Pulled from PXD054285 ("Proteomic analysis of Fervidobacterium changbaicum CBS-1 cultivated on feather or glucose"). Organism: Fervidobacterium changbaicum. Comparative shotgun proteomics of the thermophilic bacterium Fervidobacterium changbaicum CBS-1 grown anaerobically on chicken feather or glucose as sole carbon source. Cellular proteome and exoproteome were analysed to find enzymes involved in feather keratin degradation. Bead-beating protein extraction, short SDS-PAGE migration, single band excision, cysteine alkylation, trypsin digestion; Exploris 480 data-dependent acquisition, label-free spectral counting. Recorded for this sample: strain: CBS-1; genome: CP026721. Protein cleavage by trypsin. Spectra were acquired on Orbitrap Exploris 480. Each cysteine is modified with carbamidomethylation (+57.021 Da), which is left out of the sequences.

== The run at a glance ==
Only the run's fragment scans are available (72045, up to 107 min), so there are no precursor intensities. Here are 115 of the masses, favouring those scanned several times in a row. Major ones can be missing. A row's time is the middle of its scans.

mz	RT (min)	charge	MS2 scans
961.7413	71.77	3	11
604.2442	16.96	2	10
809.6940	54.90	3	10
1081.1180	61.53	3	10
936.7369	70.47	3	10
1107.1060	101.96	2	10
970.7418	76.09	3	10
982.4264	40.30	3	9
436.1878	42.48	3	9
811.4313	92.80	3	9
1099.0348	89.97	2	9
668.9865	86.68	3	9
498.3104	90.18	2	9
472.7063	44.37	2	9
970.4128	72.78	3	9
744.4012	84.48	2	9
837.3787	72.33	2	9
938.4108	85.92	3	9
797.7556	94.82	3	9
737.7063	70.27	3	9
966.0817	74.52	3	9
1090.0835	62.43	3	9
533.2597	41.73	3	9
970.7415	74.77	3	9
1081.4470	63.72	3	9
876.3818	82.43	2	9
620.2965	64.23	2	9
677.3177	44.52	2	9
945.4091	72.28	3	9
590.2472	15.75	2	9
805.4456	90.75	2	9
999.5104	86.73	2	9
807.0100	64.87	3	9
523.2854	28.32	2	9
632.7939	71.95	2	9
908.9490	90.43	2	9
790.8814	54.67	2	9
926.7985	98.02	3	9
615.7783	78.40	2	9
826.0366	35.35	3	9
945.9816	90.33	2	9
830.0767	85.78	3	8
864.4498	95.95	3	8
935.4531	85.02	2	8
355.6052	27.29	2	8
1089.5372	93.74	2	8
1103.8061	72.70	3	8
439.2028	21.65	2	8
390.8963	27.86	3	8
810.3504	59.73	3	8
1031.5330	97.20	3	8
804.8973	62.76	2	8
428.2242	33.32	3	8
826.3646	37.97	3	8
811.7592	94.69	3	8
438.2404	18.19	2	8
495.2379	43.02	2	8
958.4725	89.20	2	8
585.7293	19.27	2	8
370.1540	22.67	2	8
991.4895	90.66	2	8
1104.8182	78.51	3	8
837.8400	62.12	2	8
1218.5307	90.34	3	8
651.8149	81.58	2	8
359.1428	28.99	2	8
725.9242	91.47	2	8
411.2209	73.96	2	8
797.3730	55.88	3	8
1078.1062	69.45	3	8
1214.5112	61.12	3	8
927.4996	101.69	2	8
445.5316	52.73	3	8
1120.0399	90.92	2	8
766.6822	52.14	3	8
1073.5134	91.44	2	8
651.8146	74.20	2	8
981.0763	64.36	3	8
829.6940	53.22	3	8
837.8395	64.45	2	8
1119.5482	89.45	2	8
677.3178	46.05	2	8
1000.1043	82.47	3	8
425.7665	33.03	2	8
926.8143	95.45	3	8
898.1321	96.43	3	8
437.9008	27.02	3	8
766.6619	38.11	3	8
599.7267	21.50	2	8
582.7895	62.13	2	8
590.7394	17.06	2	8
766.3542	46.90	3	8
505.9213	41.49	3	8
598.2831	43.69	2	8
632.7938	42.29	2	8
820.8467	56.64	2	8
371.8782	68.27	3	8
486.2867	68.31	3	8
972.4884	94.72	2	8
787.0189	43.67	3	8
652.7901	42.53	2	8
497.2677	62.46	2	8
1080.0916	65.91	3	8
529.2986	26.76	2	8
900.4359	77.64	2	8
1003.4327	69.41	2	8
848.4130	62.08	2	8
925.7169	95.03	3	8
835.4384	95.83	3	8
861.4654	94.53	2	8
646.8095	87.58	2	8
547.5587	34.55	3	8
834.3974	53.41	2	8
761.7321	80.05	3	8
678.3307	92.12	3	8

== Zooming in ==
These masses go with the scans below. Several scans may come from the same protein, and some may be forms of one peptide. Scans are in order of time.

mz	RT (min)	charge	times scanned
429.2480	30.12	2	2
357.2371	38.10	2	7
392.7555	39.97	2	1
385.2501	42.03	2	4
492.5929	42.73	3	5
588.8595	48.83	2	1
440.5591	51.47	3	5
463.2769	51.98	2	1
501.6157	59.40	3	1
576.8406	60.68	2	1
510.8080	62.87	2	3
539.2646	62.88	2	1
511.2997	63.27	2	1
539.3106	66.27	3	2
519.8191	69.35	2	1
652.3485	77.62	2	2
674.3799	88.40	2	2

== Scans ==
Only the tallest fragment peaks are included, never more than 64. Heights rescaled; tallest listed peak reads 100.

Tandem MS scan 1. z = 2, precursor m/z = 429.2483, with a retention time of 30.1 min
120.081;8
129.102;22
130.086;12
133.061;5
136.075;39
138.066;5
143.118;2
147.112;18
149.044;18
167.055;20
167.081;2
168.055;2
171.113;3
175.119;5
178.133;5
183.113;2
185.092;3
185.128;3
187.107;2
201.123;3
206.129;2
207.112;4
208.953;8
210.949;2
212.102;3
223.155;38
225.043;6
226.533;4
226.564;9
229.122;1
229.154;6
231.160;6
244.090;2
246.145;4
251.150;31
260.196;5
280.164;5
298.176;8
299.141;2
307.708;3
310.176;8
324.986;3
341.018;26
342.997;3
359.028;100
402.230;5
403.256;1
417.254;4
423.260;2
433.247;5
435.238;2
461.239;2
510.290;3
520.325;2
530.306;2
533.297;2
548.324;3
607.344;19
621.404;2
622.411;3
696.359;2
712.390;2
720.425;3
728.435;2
Fragment assignments: 147.112 = y1; 310.176 = y2; 423.260 = y3; 510.290 = y4; 607.344 = y5; 720.425 = y6; 251.150 = b2; 435.238 = b4; 548.324 = b5; 129.102 = y1-H2O; 130.086 = y1-NH3; 530.306 = b5-H2O; 223.155 = a2; 520.325 = a5; 280.164 = int LPS-H2O; 298.176 = int LPS; 461.239 = int PSLY; 136.075 = Y immonium
Call: HLPSLYK, probability 0.99
Protein: PLP-dependent aminotransferase family protein (CBS1_01045, A0ABX5QUP2)

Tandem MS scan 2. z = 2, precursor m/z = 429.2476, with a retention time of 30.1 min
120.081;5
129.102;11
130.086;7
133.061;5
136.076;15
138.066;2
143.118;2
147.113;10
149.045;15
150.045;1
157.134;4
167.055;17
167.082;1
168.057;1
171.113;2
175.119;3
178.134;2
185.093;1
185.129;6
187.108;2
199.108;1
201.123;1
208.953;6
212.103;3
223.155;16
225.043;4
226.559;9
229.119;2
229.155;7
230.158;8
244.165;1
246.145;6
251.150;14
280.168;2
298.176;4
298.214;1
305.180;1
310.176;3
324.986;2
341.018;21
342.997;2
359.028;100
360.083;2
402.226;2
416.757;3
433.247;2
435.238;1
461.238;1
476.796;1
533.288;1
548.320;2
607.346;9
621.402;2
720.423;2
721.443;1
The same precursor as scan 1 and at about the same time. The peaks in common include scan 1's b2, b4, b5, y1, y2, y5 and y6.
Fragment assignments: 147.113 = y1; 310.176 = y2; 607.346 = y5; 720.423 = y6; 251.150 = b2; 435.238 = b4; 548.320 = b5; 129.102 = y1-H2O; 130.086 = y1-NH3; 223.155 = a2; 280.168 = int LPS-H2O; 298.176 = int LPS; 461.238 = int PSLY; 136.076 = Y immonium
Call: HLPSLYK, probability 0.95
Protein: PLP-dependent aminotransferase family protein (CBS1_01045, A0ABX5QUP2)

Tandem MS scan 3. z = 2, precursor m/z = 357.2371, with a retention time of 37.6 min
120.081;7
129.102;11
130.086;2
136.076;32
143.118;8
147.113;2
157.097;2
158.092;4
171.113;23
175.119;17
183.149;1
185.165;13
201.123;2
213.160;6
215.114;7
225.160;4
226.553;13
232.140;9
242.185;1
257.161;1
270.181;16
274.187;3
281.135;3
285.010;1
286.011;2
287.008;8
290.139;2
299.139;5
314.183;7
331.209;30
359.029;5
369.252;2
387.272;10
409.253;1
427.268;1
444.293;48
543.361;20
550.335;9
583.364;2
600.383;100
Fragment assignments: 175.119 = y1; 232.140 = y2; 331.209 = y3; 444.293 = y4; 543.361 = y5; 600.383 = y6; 171.113 = b2; 270.181 = b3; 158.092 = y1-NH3; 215.114 = y2-NH3; 314.183 = y3-NH3; 427.268 = y4-NH3; 143.118 = a2; 242.185 = a3; 129.102 = int GV-CO; 157.097 = int GV; 185.165 = int VI-CO; 213.160 = int VI; 369.252 = int GVIV
Call: IGVIVGR, probability 0.99
Protein: PLP-dependent aminotransferase family protein (CBS1_01045, A0ABX5QUP2)

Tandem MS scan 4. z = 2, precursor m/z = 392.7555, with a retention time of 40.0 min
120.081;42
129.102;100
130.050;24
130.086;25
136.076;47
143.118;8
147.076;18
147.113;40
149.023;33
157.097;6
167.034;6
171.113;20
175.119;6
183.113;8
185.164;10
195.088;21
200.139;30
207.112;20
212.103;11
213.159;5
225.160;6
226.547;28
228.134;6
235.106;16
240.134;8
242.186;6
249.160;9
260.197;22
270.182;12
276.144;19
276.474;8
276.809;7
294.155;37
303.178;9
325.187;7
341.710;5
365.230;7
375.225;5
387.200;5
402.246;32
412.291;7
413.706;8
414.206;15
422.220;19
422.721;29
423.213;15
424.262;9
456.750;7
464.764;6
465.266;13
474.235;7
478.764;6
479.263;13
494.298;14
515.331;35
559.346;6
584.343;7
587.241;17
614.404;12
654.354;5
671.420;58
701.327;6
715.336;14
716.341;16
Against scan 3, the neutral mass is about 71.04 Da heavier. Recurring here: that scan's b2 and b3. Shifted by that mass: that scan's y2 to 303.178 (y3 here), y3 to 402.246 (y4 here), y4 to 515.331 (y5 here), y5 to 614.404 (y6 here), y6 to 671.420 (y7 here).
Fragment assignments: 303.178 = y3; 402.246 = y4; 515.331 = y5; 614.404 = y6; 671.420 = y7; 171.113 = b2; 270.182 = b3; 143.118 = a2; 242.186 = a3
Call: IGVIVGRA, probability 0.99
Protein: PLP-dependent aminotransferase family protein (CBS1_01045, A0ABX5QUP2)

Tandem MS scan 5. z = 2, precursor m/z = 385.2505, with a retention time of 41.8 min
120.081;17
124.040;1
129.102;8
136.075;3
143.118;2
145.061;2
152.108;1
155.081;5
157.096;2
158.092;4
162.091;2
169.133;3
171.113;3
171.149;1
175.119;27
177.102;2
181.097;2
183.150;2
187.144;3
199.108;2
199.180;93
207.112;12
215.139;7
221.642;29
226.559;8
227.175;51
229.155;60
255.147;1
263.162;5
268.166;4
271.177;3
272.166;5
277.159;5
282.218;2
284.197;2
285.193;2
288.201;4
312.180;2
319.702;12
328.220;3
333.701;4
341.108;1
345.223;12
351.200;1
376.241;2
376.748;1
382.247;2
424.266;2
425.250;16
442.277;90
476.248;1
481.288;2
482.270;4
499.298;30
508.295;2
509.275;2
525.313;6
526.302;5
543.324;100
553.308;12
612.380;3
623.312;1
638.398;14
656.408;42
Fragment assignments: 175.119 = y1; 288.201 = y2; 345.223 = y3; 442.277 = y4; 221.642 = y4(2+); 543.324 = y5; 272.166 = y5(2+); 656.408 = y6; 227.175 = b2; 328.220 = b3; 158.092 = y1-NH3; 271.177 = y2-NH3; 424.266 = y4-H2O; 425.250 = y4-NH3; 525.313 = y5-H2O; 526.302 = y5-NH3; 263.162 = y5-H2O(2+); 638.398 = y6-H2O; 319.702 = y6-H2O(2+); 199.180 = a2; 376.241 = precursor-H2O(2+); 143.118 = int GL-CO; 155.081 = int PG; 171.113 = int GL; 181.097 = int TP-H2O; 187.144 = int LT-CO; 199.108 = int TP; 215.139 = int LT; 268.166 = int PGL
Call: ILTPGLR, probability 0.99
Protein: PLP-dependent aminotransferase family protein (CBS1_01045, A0ABX5QUP2)

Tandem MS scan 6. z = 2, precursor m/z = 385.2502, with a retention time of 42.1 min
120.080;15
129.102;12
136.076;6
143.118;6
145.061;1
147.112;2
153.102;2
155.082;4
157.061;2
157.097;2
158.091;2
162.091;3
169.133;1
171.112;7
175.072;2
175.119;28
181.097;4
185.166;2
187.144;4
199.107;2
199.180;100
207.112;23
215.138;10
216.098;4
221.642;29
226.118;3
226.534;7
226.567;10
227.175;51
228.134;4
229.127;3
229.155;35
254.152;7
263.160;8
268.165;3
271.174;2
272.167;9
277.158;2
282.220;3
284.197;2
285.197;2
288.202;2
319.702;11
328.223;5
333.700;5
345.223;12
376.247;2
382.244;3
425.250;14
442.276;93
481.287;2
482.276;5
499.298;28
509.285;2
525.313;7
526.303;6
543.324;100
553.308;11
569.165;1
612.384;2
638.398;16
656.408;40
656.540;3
The same precursor as scan 5 and at about the same time. Recurring here: that scan's y1, y2, y3, y4, y4(2+), y5, y5(2+) and y6.
Fragment assignments: 175.119 = y1; 288.202 = y2; 345.223 = y3; 442.276 = y4; 221.642 = y4(2+); 543.324 = y5; 272.167 = y5(2+); 656.408 = y6; 227.175 = b2; 328.223 = b3; 158.091 = y1-NH3; 271.174 = y2-NH3; 425.250 = y4-NH3; 525.313 = y5-H2O; 526.303 = y5-NH3; 263.160 = y5-H2O(2+); 638.398 = y6-H2O; 319.702 = y6-H2O(2+); 199.180 = a2; 376.247 = precursor-H2O(2+); 143.118 = int GL-CO; 155.082 = int PG; 171.112 = int GL; 181.097 = int TP-H2O; 187.144 = int LT-CO; 199.107 = int TP; 215.138 = int LT; 268.165 = int PGL
Call: ILTPGLR, probability 0.99
Protein: PLP-dependent aminotransferase family protein (CBS1_01045, A0ABX5QUP2)

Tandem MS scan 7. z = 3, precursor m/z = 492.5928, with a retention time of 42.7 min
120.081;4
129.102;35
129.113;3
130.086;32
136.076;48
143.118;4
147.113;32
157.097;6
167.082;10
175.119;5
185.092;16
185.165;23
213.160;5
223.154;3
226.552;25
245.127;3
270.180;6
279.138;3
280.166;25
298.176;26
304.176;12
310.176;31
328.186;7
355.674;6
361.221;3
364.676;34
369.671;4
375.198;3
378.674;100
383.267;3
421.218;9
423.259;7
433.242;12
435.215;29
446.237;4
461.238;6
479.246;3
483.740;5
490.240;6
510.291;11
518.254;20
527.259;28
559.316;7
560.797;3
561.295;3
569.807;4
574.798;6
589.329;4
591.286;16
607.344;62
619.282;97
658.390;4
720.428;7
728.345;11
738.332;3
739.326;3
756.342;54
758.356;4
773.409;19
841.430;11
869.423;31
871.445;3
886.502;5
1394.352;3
Relative to scan 1, this peptide measures about 618.27 Da heavier. The peaks in common include that scan's y1, y2, y3, y4, y5 and y6. Shifted by that mass: that scan's b2 to 869.423 (b7 here).
Fragment assignments: 147.113 = y1; 310.176 = y2; 423.259 = y3; 510.291 = y4; 607.344 = y5; 720.428 = y6; 304.176 = b2; 490.240 = b4; 619.282 = b5; 756.342 = b6; 378.674 = b6(2+); 869.423 = b7; 435.215 = b7(2+); 483.740 = b8(2+); 527.259 = b9(2+); 129.102 = y1-H2O; 130.086 = y1-NH3; 589.329 = y5-H2O; 738.332 = b6-H2O; 369.671 = b6-H2O(2+); 518.254 = b9-H2O(2+); 574.798 = b10-H2O(2+); 129.113 = a1; 591.286 = a5; 728.345 = a6; 841.430 = a7; 157.097 = int PS-CO; 167.082 = int PS-H2O; 185.092 = int PS; 280.166 = int LPS-H2O; 298.176 = int LPS; 461.238 = int PSLY; 120.081 = F immonium; 136.076 = Y immonium
Call: RFEGEHLPSLYK, probability 0.99
Protein: PLP-dependent aminotransferase family protein (CBS1_01045, A0ABX5QUP2)

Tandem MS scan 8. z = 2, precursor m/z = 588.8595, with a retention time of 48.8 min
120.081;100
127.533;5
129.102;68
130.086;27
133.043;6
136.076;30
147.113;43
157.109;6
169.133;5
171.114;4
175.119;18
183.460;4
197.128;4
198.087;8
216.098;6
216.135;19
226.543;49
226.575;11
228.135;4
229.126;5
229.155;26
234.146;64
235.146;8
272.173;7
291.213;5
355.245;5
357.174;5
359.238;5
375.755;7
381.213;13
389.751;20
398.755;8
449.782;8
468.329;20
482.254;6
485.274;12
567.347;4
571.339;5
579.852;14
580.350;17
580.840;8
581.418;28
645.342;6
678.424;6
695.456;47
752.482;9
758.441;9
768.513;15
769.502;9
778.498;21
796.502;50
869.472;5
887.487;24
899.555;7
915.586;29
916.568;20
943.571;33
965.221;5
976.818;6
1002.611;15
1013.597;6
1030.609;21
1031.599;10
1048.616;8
Fragment assignments: 147.113 = y1; 234.146 = y2; 381.213 = y3; 355.245 = b3; 468.329 = b4; 581.418 = b5; 291.213 = b5(2+); 695.456 = b6; 796.502 = b7; 398.755 = b7(2+); 943.571 = b8; 1030.609 = b9; 129.102 = y1-H2O; 130.086 = y1-NH3; 216.135 = y2-H2O; 678.424 = b6-NH3; 778.498 = b7-H2O; 389.751 = b7-H2O(2+); 768.513 = a7; 1002.611 = a9; 579.852 = precursor-H2O(2+); 580.350 = precursor-NH3(2+); 198.087 = int NT-H2O; 216.098 = int NT; 228.135 = int LN; 120.081 = F immonium
Call: RVVLLNTFSK, probability 0.99
Protein: PLP-dependent aminotransferase family protein (CBS1_01045, A0ABX5QUP2)

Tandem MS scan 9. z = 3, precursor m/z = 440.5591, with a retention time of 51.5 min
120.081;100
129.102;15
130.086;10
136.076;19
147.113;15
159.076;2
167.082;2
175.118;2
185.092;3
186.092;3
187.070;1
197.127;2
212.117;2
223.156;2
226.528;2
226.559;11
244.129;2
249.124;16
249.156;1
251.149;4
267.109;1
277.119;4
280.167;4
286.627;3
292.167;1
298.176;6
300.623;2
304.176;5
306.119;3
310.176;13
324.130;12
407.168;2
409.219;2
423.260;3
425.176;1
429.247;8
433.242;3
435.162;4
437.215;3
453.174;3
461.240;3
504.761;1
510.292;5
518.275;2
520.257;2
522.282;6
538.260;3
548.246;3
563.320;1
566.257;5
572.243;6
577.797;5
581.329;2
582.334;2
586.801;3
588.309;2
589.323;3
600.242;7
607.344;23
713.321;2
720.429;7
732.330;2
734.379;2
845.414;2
Against scan 7, this peptide measures about 156.10 Da lighter. Shared peaks include scan 7's y1, y2, y3, y4, y5 and y6. Shifted by that mass, divided by the ion's charge: that scan's b6 to 600.242 (b5 here), b6(2+) to 300.623 (b5(2+) here), b7 to 713.321 (b6 here).
Fragment assignments: 147.113 = y1; 310.176 = y2; 423.260 = y3; 510.292 = y4; 607.344 = y5; 304.176 = y5(2+); 720.429 = y6; 429.247 = y7(2+); 522.282 = y9(2+); 586.801 = y10(2+); 277.119 = b2; 600.242 = b5; 300.623 = b5(2+); 713.321 = b6; 129.102 = y1-H2O; 130.086 = y1-NH3; 292.167 = y2-H2O; 577.797 = y10-H2O(2+); 249.124 = a2; 572.243 = a5; 159.076 = int EG-CO; 167.082 = int PS-H2O; 185.092 = int PS; 187.070 = int EG; 223.156 = int HL-CO; 251.149 = int HL; 267.109 = int EH; 280.167 = int LPS-H2O; 298.176 = int LPS; 306.119 = int GEH-H2O; 324.130 = int GEH; 437.215 = int GEHL; 453.174 = int EGEH; 461.240 = int PSLY; 120.081 = F immonium; 136.076 = Y immonium
Call: FEGEHLPSLYK, probability 0.99
Protein: PLP-dependent aminotransferase family protein (CBS1_01045, A0ABX5QUP2)

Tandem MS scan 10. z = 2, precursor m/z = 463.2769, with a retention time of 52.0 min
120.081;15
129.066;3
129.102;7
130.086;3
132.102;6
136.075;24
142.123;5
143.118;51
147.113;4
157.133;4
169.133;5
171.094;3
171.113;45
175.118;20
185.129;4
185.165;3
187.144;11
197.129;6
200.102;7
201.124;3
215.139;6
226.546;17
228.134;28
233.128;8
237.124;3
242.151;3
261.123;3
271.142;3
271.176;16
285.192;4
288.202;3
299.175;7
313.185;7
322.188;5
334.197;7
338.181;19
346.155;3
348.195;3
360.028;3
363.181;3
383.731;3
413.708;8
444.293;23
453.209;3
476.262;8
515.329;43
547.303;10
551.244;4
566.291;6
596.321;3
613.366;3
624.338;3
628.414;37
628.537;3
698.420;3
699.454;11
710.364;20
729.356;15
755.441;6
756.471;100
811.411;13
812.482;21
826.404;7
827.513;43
Fragment assignments: 132.102 = y1; 698.420 = y6; 755.441 = y7; 171.113 = b2; 228.134 = b3; 596.321 = b6; 348.195 = b7(2+); 143.118 = a2
Call: LGGPDRVVL, probability 0.95
Protein: PLP-dependent aminotransferase family protein (CBS1_01045, A0ABX5QUP2)

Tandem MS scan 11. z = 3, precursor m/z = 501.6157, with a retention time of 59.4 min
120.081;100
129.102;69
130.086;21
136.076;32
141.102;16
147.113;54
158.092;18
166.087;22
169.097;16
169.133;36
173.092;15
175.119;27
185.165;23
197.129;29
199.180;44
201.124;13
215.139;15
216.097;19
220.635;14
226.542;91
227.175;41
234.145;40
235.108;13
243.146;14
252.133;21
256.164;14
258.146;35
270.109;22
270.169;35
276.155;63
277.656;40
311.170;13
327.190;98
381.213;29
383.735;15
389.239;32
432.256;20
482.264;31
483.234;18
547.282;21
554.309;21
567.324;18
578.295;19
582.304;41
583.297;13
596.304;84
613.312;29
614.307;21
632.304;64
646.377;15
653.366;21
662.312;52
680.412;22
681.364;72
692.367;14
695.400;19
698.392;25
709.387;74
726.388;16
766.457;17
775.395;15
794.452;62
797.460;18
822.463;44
Relative to scan 8, the neutral mass is about 326.12 Da heavier. Recurring here: scan 8's y1, y2 and y3. Shifted by that mass: that scan's b3 to 681.364 (b7 here), b4 to 794.452 (b8 here).
Fragment assignments: 147.113 = y1; 234.145 = y2; 381.213 = y3; 482.264 = y4; 596.304 = y5; 709.387 = y6; 822.463 = y7; 646.377 = y11(2+); 483.234 = b5; 582.304 = b6; 681.364 = b7; 794.452 = b8; 129.102 = y1-H2O; 130.086 = y1-NH3; 578.295 = y5-H2O; 692.367 = y6-NH3; 554.309 = a6; 766.457 = a8; 270.109 = int GPD; 567.324 = int PDRVV; 680.412 = int PDRVVL; 120.081 = F immonium
Call: GGPDRVVLLNTFSK, probability 0.99
Protein: PLP-dependent aminotransferase family protein (CBS1_01045, A0ABX5QUP2)

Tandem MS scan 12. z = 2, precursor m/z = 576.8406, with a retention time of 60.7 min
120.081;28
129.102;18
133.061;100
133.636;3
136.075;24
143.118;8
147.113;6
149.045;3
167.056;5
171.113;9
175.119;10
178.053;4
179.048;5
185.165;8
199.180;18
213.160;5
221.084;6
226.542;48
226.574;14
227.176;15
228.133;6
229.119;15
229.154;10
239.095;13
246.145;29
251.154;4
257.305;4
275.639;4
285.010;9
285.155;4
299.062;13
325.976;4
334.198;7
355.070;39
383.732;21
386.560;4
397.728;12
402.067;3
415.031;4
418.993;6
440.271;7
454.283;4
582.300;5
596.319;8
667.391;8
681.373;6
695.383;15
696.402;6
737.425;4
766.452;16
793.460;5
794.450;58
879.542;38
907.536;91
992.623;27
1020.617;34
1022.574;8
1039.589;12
Relative to scan 10, this peptide measures about 227.13 Da heavier. The peaks in common include that scan's b2, b3 and b6.
Fragment assignments: 133.061 = y1; 246.145 = y2; 1039.589 = y10; 171.113 = b2; 228.133 = b3; 596.319 = b6; 695.383 = b7; 794.450 = b8; 397.728 = b8(2+); 907.536 = b9; 1020.617 = b10; 229.119 = y2-NH3; 1022.574 = y10-NH3; 143.118 = a2; 667.391 = a7; 766.452 = a8; 879.542 = a9; 992.623 = a10; 185.165 = int VL-CO; 199.180 = int LL-CO; 213.160 = int VL; 227.176 = int LL
Call: LGGPDRVVLLN, probability 0.99
Protein: PLP-dependent aminotransferase family protein (CBS1_01045, A0ABX5QUP2)

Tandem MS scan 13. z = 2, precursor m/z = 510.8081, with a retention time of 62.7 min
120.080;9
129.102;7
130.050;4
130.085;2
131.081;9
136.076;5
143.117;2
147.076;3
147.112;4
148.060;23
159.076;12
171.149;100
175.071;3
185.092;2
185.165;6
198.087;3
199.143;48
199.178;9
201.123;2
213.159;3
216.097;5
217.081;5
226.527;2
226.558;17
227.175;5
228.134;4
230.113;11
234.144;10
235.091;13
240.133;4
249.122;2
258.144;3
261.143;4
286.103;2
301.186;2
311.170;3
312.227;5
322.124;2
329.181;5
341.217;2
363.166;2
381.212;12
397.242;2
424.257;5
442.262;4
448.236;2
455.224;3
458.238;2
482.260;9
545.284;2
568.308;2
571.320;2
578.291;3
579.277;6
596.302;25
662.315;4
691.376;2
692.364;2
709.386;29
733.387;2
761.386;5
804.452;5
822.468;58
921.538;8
Against scan 8, this peptide measures about 156.10 Da lighter. The peaks in common include scan 8's y1, y2 and y3. Shifted by that mass: scan 8's b3 to 199.143 (b2 here), b4 to 312.227 (b3 here).
Fragment assignments: 147.112 = y1; 234.144 = y2; 381.212 = y3; 482.260 = y4; 596.302 = y5; 709.386 = y6; 822.468 = y7; 921.538 = y8; 199.143 = b2; 312.227 = b3; 129.102 = y1-H2O; 130.085 = y1-NH3; 578.291 = y5-H2O; 579.277 = y5-NH3; 691.376 = y6-H2O; 692.364 = y6-NH3; 804.452 = y7-H2O; 171.149 = a2; 185.165 = int VL-CO; 198.087 = int NT-H2O; 199.178 = int LL-CO; 213.159 = int VL; 216.097 = int NT; 227.175 = int LL; 228.134 = int LN; 249.122 = int TF; 311.170 = int LNT-H2O; 329.181 = int LNT; 341.217 = int LLN; 363.166 = int NTF; 442.262 = int LLNT; 120.080 = F immonium
Call: VVLLNTFSK, probability 0.99
Protein: PLP-dependent aminotransferase family protein (CBS1_01045, A0ABX5QUP2)

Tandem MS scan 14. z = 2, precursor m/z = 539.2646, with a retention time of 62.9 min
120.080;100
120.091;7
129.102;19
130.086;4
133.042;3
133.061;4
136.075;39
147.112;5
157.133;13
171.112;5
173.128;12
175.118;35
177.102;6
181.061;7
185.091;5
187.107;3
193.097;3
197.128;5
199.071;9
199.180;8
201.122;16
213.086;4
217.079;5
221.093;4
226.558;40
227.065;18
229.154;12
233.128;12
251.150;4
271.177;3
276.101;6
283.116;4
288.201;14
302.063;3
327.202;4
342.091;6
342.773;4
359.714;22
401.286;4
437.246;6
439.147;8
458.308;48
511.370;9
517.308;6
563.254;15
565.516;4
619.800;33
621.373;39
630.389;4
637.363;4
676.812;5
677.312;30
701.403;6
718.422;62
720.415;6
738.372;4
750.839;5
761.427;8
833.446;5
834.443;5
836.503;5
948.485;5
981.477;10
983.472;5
Fragment assignments: 175.118 = y1; 288.201 = y2; 401.286 = y3; 458.308 = y4; 621.373 = y5; 718.422 = y6; 359.714 = y6(2+); 833.446 = y7; 948.485 = y8; 271.177 = y2-NH3; 701.403 = y6-NH3; 227.065 = b2-H2O; 342.091 = b3-H2O; 439.147 = b4-H2O; 217.079 = a2; 136.075 = Y immonium
Call: EDDPYGLLR, probability 0.99
Protein: PLP-dependent aminotransferase family protein (CBS1_01045, A0ABX5QUP2)

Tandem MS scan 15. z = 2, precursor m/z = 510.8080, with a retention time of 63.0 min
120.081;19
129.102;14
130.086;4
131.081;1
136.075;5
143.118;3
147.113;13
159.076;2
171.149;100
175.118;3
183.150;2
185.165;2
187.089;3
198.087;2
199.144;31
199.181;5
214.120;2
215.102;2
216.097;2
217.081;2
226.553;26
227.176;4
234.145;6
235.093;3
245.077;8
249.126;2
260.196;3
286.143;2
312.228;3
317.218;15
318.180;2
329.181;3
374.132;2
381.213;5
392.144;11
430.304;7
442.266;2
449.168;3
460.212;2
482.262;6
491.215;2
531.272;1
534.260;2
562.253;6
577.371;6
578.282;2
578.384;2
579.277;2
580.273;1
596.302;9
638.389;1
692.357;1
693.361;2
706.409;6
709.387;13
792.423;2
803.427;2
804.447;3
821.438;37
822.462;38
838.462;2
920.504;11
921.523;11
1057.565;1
Same precursor as scan 13 and at about the same time. Shared peaks include that scan's b2, b3, y1, y2, y3, y4, y5 and y6.
Fragment assignments: 147.113 = y1; 234.145 = y2; 381.213 = y3; 482.262 = y4; 596.302 = y5; 709.387 = y6; 199.144 = b2; 312.228 = b3; 129.102 = y1-H2O; 130.086 = y1-NH3; 579.277 = y5-NH3; 692.357 = y6-NH3; 171.149 = a2; 198.087 = int NT-H2O; 199.181 = int LL-CO; 216.097 = int NT; 227.176 = int LL; 329.181 = int LNT; 442.266 = int LLNT; 120.081 = F immonium
Call: VVLLNTFSK, probability 0.99
Protein: PLP-dependent aminotransferase family protein (CBS1_01045, A0ABX5QUP2)

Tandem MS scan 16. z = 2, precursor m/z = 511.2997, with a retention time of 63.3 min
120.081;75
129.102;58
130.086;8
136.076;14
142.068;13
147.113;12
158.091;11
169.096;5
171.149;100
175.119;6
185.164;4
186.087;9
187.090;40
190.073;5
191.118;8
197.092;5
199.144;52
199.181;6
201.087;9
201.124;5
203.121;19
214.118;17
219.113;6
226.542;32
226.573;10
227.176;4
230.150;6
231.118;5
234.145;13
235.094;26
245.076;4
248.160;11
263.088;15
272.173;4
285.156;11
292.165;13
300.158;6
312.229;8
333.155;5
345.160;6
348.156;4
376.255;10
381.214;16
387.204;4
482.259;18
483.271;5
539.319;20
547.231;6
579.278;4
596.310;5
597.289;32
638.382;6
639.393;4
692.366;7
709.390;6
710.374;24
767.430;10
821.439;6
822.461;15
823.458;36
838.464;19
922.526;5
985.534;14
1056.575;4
Relative to scan 13, this peptide measures about 0.98 Da heavier. Recurring here: scan 13's b2, b3, y1, y2, y3 and y4. Moved by the same mass: that scan's y5 to 597.289, y6 to 710.374, y7 to 823.458, y8 to 922.526.
Fragment assignments: 147.113 = y1; 234.145 = y2; 381.214 = y3; 482.259 = y4; 597.289 = y5; 710.374 = y6; 823.458 = y7; 922.526 = y8; 199.144 = b2; 312.229 = b3; 129.102 = y1-H2O; 130.086 = y1-NH3; 579.278 = y5-H2O; 692.366 = y6-H2O; 171.149 = a2; 199.181 = int LL-CO; 227.176 = int LL; 120.081 = F immonium
Call: VVLLN(deam)TFSK, probability 0.99
Protein: PLP-dependent aminotransferase family protein (CBS1_01045, A0ABX5QUP2)

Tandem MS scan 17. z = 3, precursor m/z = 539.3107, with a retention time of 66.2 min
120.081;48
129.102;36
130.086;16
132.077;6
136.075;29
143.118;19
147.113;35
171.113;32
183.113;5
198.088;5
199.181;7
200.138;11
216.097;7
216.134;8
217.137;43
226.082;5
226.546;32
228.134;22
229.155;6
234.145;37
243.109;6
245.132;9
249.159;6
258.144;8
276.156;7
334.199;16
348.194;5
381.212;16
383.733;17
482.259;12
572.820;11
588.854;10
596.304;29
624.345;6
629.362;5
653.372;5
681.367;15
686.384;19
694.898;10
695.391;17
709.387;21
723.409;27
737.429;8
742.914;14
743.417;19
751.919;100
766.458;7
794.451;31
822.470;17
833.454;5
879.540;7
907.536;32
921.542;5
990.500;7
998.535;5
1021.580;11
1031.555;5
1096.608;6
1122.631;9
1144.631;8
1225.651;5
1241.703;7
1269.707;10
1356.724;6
Relative to scan 11, the neutral mass is about 113.08 Da heavier. Recurring here: scan 11's y1, y2, y3, y4, y6 and y7. Shifted by that mass: that scan's b7 to 794.451 (b8 here), b8 to 907.536 (b9 here).
Fragment assignments: 147.113 = y1; 234.145 = y2; 381.212 = y3; 482.259 = y4; 709.387 = y6; 822.470 = y7; 921.542 = y8; 588.854 = y10(2+); 694.898 = y12(2+); 723.409 = y13(2+); 751.919 = y14(2+); 171.113 = b2; 228.134 = b3; 348.194 = b7(2+); 794.451 = b8; 907.536 = b9; 129.102 = y1-H2O; 130.086 = y1-NH3; 216.134 = y2-H2O; 686.384 = y12-NH3(2+); 742.914 = y14-H2O(2+); 143.118 = a2; 200.138 = a3; 766.458 = a8; 879.540 = a9; 198.088 = int NT-H2O; 216.097 = int NT; 120.081 = F immonium; 743.417 = y14-H2O(2+)+i
Call: LGGPDRVVLLNTFSK, probability 0.99
Protein: PLP-dependent aminotransferase family protein (CBS1_01045, A0ABX5QUP2)

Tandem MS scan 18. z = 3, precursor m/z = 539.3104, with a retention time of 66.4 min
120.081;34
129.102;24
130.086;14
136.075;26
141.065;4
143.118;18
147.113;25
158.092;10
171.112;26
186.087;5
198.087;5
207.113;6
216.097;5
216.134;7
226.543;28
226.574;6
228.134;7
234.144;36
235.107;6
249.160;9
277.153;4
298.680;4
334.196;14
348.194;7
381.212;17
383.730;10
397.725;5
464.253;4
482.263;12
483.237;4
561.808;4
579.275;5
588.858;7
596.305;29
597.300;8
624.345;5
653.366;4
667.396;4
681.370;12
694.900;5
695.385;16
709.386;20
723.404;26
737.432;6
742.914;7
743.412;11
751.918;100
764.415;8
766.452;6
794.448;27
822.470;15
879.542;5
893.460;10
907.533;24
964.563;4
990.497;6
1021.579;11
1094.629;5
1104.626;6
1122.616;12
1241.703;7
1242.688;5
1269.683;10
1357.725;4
The same precursor as scan 17 and at about the same time. The peaks in common include scan 17's y3, y4, y6, y7, y10(2+), y12(2+), y13(2+) and y14(2+).
Fragment assignments: 147.113 = y1; 234.144 = y2; 381.212 = y3; 482.263 = y4; 709.386 = y6; 822.470 = y7; 588.858 = y10(2+); 694.900 = y12(2+); 723.404 = y13(2+); 751.918 = y14(2+); 171.112 = b2; 228.134 = b3; 695.385 = b7; 348.194 = b7(2+); 794.448 = b8; 397.725 = b8(2+); 907.533 = b9; 129.102 = y1-H2O; 130.086 = y1-NH3; 216.134 = y2-H2O; 464.253 = y4-H2O; 579.275 = y5-NH3; 742.914 = y14-H2O(2+); 743.412 = y14-NH3(2+); 143.118 = a2; 766.452 = a8; 879.542 = a9; 198.087 = int NT-H2O; 207.113 = int FS-CO; 216.097 = int NT; 235.107 = int FS; 120.081 = F immonium
Call: LGGPDRVVLLNTFSK, probability 0.99
Protein: PLP-dependent aminotransferase family protein (CBS1_01045, A0ABX5QUP2)

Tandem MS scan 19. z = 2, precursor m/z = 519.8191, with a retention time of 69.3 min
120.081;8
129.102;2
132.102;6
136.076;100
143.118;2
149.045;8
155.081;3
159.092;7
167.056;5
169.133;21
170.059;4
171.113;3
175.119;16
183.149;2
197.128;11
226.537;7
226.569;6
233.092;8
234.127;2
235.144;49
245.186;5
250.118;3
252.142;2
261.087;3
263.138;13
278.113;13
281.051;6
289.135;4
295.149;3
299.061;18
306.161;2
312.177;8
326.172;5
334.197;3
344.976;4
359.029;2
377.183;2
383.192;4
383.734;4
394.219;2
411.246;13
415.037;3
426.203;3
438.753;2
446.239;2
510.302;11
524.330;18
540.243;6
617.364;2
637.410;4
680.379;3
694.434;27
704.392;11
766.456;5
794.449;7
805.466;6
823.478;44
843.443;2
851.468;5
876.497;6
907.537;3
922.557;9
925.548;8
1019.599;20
Fragment assignments: 132.102 = y1; 245.186 = y2; 925.548 = y9; 171.113 = b2; 794.449 = b8; 907.537 = b9; 143.118 = a2; 766.456 = a8
Call: LGGPDRVVLL, probability 0.30; or anything else, probability 0.70
Protein: PLP-dependent aminotransferase family protein (CBS1_01045, A0ABX5QUP2), if the peptide is right

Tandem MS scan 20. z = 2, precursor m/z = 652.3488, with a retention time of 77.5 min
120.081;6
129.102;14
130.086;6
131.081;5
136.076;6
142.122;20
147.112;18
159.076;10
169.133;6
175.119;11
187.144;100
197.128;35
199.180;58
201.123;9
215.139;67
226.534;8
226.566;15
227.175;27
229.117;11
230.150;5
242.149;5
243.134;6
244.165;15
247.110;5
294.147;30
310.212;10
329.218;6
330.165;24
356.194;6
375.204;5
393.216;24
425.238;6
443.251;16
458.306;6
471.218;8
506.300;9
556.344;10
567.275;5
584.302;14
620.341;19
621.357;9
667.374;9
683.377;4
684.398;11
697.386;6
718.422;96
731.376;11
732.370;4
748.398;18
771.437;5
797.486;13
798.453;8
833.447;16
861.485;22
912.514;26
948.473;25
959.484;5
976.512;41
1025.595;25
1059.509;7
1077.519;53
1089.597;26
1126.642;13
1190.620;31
Against scan 14, this peptide measures about 226.17 Da heavier. The peaks in common include scan 14's y1, y4, y6, y7 and y8.
Fragment assignments: 175.119 = y1; 458.306 = y4; 718.422 = y6; 833.447 = y7; 948.473 = y8; 1077.519 = y9; 227.175 = b2; 1059.509 = y9-H2O; 199.180 = a2; 136.076 = Y immonium
Call: ILEDDPYGLLR, probability 0.99
Protein: PLP-dependent aminotransferase family protein (CBS1_01045, A0ABX5QUP2)

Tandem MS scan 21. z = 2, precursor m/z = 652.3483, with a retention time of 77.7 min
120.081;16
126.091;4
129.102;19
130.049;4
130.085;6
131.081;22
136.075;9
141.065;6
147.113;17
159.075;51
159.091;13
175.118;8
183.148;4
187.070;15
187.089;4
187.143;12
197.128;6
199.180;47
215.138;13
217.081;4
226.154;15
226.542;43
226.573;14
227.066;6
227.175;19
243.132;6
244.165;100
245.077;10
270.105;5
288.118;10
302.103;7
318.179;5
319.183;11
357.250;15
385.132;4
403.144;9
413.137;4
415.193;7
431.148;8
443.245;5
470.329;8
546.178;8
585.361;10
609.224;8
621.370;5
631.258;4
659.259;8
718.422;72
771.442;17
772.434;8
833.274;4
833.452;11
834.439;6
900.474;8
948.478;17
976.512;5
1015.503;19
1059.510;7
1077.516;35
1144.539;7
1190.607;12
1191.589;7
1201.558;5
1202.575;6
The same precursor as scan 20 and at about the same time. Recurring here: that scan's b2, y1, y6, y7, y8 and y9.
Fragment assignments: 175.118 = y1; 621.370 = y5; 718.422 = y6; 833.452 = y7; 948.478 = y8; 1077.516 = y9; 1190.607 = y10; 227.175 = b2; 1059.510 = y9-H2O; 199.180 = a2; 136.075 = Y immonium
Call: ILEDDPYGLLR, probability 0.99
Protein: PLP-dependent aminotransferase family protein (CBS1_01045, A0ABX5QUP2)

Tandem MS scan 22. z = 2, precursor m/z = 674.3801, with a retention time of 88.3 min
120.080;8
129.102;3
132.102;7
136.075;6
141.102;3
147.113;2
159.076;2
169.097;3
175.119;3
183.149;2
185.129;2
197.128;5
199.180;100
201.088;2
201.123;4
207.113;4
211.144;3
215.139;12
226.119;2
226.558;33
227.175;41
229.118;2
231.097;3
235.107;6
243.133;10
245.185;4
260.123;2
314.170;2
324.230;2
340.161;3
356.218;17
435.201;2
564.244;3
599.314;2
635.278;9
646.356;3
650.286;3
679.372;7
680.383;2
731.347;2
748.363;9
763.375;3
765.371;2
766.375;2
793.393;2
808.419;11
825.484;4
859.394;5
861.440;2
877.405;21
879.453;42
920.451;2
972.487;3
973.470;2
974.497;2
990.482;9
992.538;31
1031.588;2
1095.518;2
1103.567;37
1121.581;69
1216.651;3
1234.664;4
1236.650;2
Fragment assignments: 132.102 = y1; 245.185 = y2; 679.372 = y5; 808.419 = y6; 879.453 = y7; 992.538 = y8; 1121.581 = y9; 1234.664 = y10; 227.175 = b2; 356.218 = b3; 825.484 = b7; 1103.567 = b9; 1216.651 = b10; 861.440 = y7-H2O; 199.180 = a2; 185.129 = int IA; 201.088 = int AE; 201.123 = int DI-CO; 215.139 = int IE-CO; 229.118 = int DI; 243.133 = int IE; 314.170 = int EIA; 564.244 = int ERYD; 136.075 = Y immonium
Call: LIEIAERYDIL, probability 0.99
Protein: PLP-dependent aminotransferase family protein (CBS1_01045, A0ABX5QUP2)

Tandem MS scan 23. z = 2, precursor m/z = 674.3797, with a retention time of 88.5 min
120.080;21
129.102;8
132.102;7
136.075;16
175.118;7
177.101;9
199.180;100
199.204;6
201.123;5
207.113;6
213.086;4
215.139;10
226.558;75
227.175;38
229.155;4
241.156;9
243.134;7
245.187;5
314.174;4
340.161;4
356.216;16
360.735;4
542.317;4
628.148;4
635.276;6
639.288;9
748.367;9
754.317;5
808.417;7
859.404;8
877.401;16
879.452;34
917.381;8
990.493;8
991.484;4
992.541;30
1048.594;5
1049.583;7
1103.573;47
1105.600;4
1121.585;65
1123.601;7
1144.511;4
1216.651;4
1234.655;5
The same precursor as scan 22 and at about the same time. Shared peaks include scan 22's b10, y1, y2, y6, y7, y8, y9 and y10.
Fragment assignments: 132.102 = y1; 245.187 = y2; 808.417 = y6; 879.452 = y7; 992.541 = y8; 1121.585 = y9; 1234.655 = y10; 227.175 = b2; 356.216 = b3; 1103.573 = b9; 1216.651 = b10; 199.180 = a2; 215.139 = int IE-CO; 243.134 = int IE; 136.075 = Y immonium
Call: LIEIAERYDIL, probability 0.99
Protein: PLP-dependent aminotransferase family protein (CBS1_01045, A0ABX5QUP2)

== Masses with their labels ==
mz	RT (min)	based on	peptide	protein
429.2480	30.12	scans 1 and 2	HLPSLYK	PLP-dependent aminotransferase family protein (A0ABX5QUP2)
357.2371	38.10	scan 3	IGVIVGR	PLP-dependent aminotransferase family protein (A0ABX5QUP2)
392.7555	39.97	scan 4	IGVIVGRA	PLP-dependent aminotransferase family protein (A0ABX5QUP2)
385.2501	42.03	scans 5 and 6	ILTPGLR	PLP-dependent aminotransferase family protein (A0ABX5QUP2)
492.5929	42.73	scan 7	RFEGEHLPSLYK	PLP-dependent aminotransferase family protein (A0ABX5QUP2)
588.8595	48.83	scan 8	RVVLLNTFSK	PLP-dependent aminotransferase family protein (A0ABX5QUP2)
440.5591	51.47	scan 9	FEGEHLPSLYK	PLP-dependent aminotransferase family protein (A0ABX5QUP2)
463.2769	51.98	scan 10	LGGPDRVVL	PLP-dependent aminotransferase family protein (A0ABX5QUP2)
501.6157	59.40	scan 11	GGPDRVVLLNTFSK	PLP-dependent aminotransferase family protein (A0ABX5QUP2)
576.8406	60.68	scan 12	LGGPDRVVLLN	PLP-dependent aminotransferase family protein (A0ABX5QUP2)
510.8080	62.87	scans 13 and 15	VVLLNTFSK	PLP-dependent aminotransferase family protein (A0ABX5QUP2)
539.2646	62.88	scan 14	EDDPYGLLR	PLP-dependent aminotransferase family protein (A0ABX5QUP2)
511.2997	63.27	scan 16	VVLLN(deam)TFSK	PLP-dependent aminotransferase family protein (A0ABX5QUP2)
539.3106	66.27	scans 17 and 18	LGGPDRVVLLNTFSK	PLP-dependent aminotransferase family protein (A0ABX5QUP2)
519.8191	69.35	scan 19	LGGPDRVVLL (only a guess)	PLP-dependent aminotransferase family protein (A0ABX5QUP2), if the peptide is right
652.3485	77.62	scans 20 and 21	ILEDDPYGLLR	PLP-dependent aminotransferase family protein (A0ABX5QUP2)
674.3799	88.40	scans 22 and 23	LIEIAERYDIL	PLP-dependent aminotransferase family protein (A0ABX5QUP2)

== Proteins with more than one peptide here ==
- Scans 1, 2, 3, 4, 5, 6, 7, 8, 9, 10, 11, 12, 13, 14, 15, 16, 17, 18, 20, 21, 22 and 23: 15 peptides of PLP-dependent aminotransferase family protein (CBS1_01045, A0ABX5QUP2). These scans cover residues 199-261 of its 411 residues. Scan 19 may belong here too.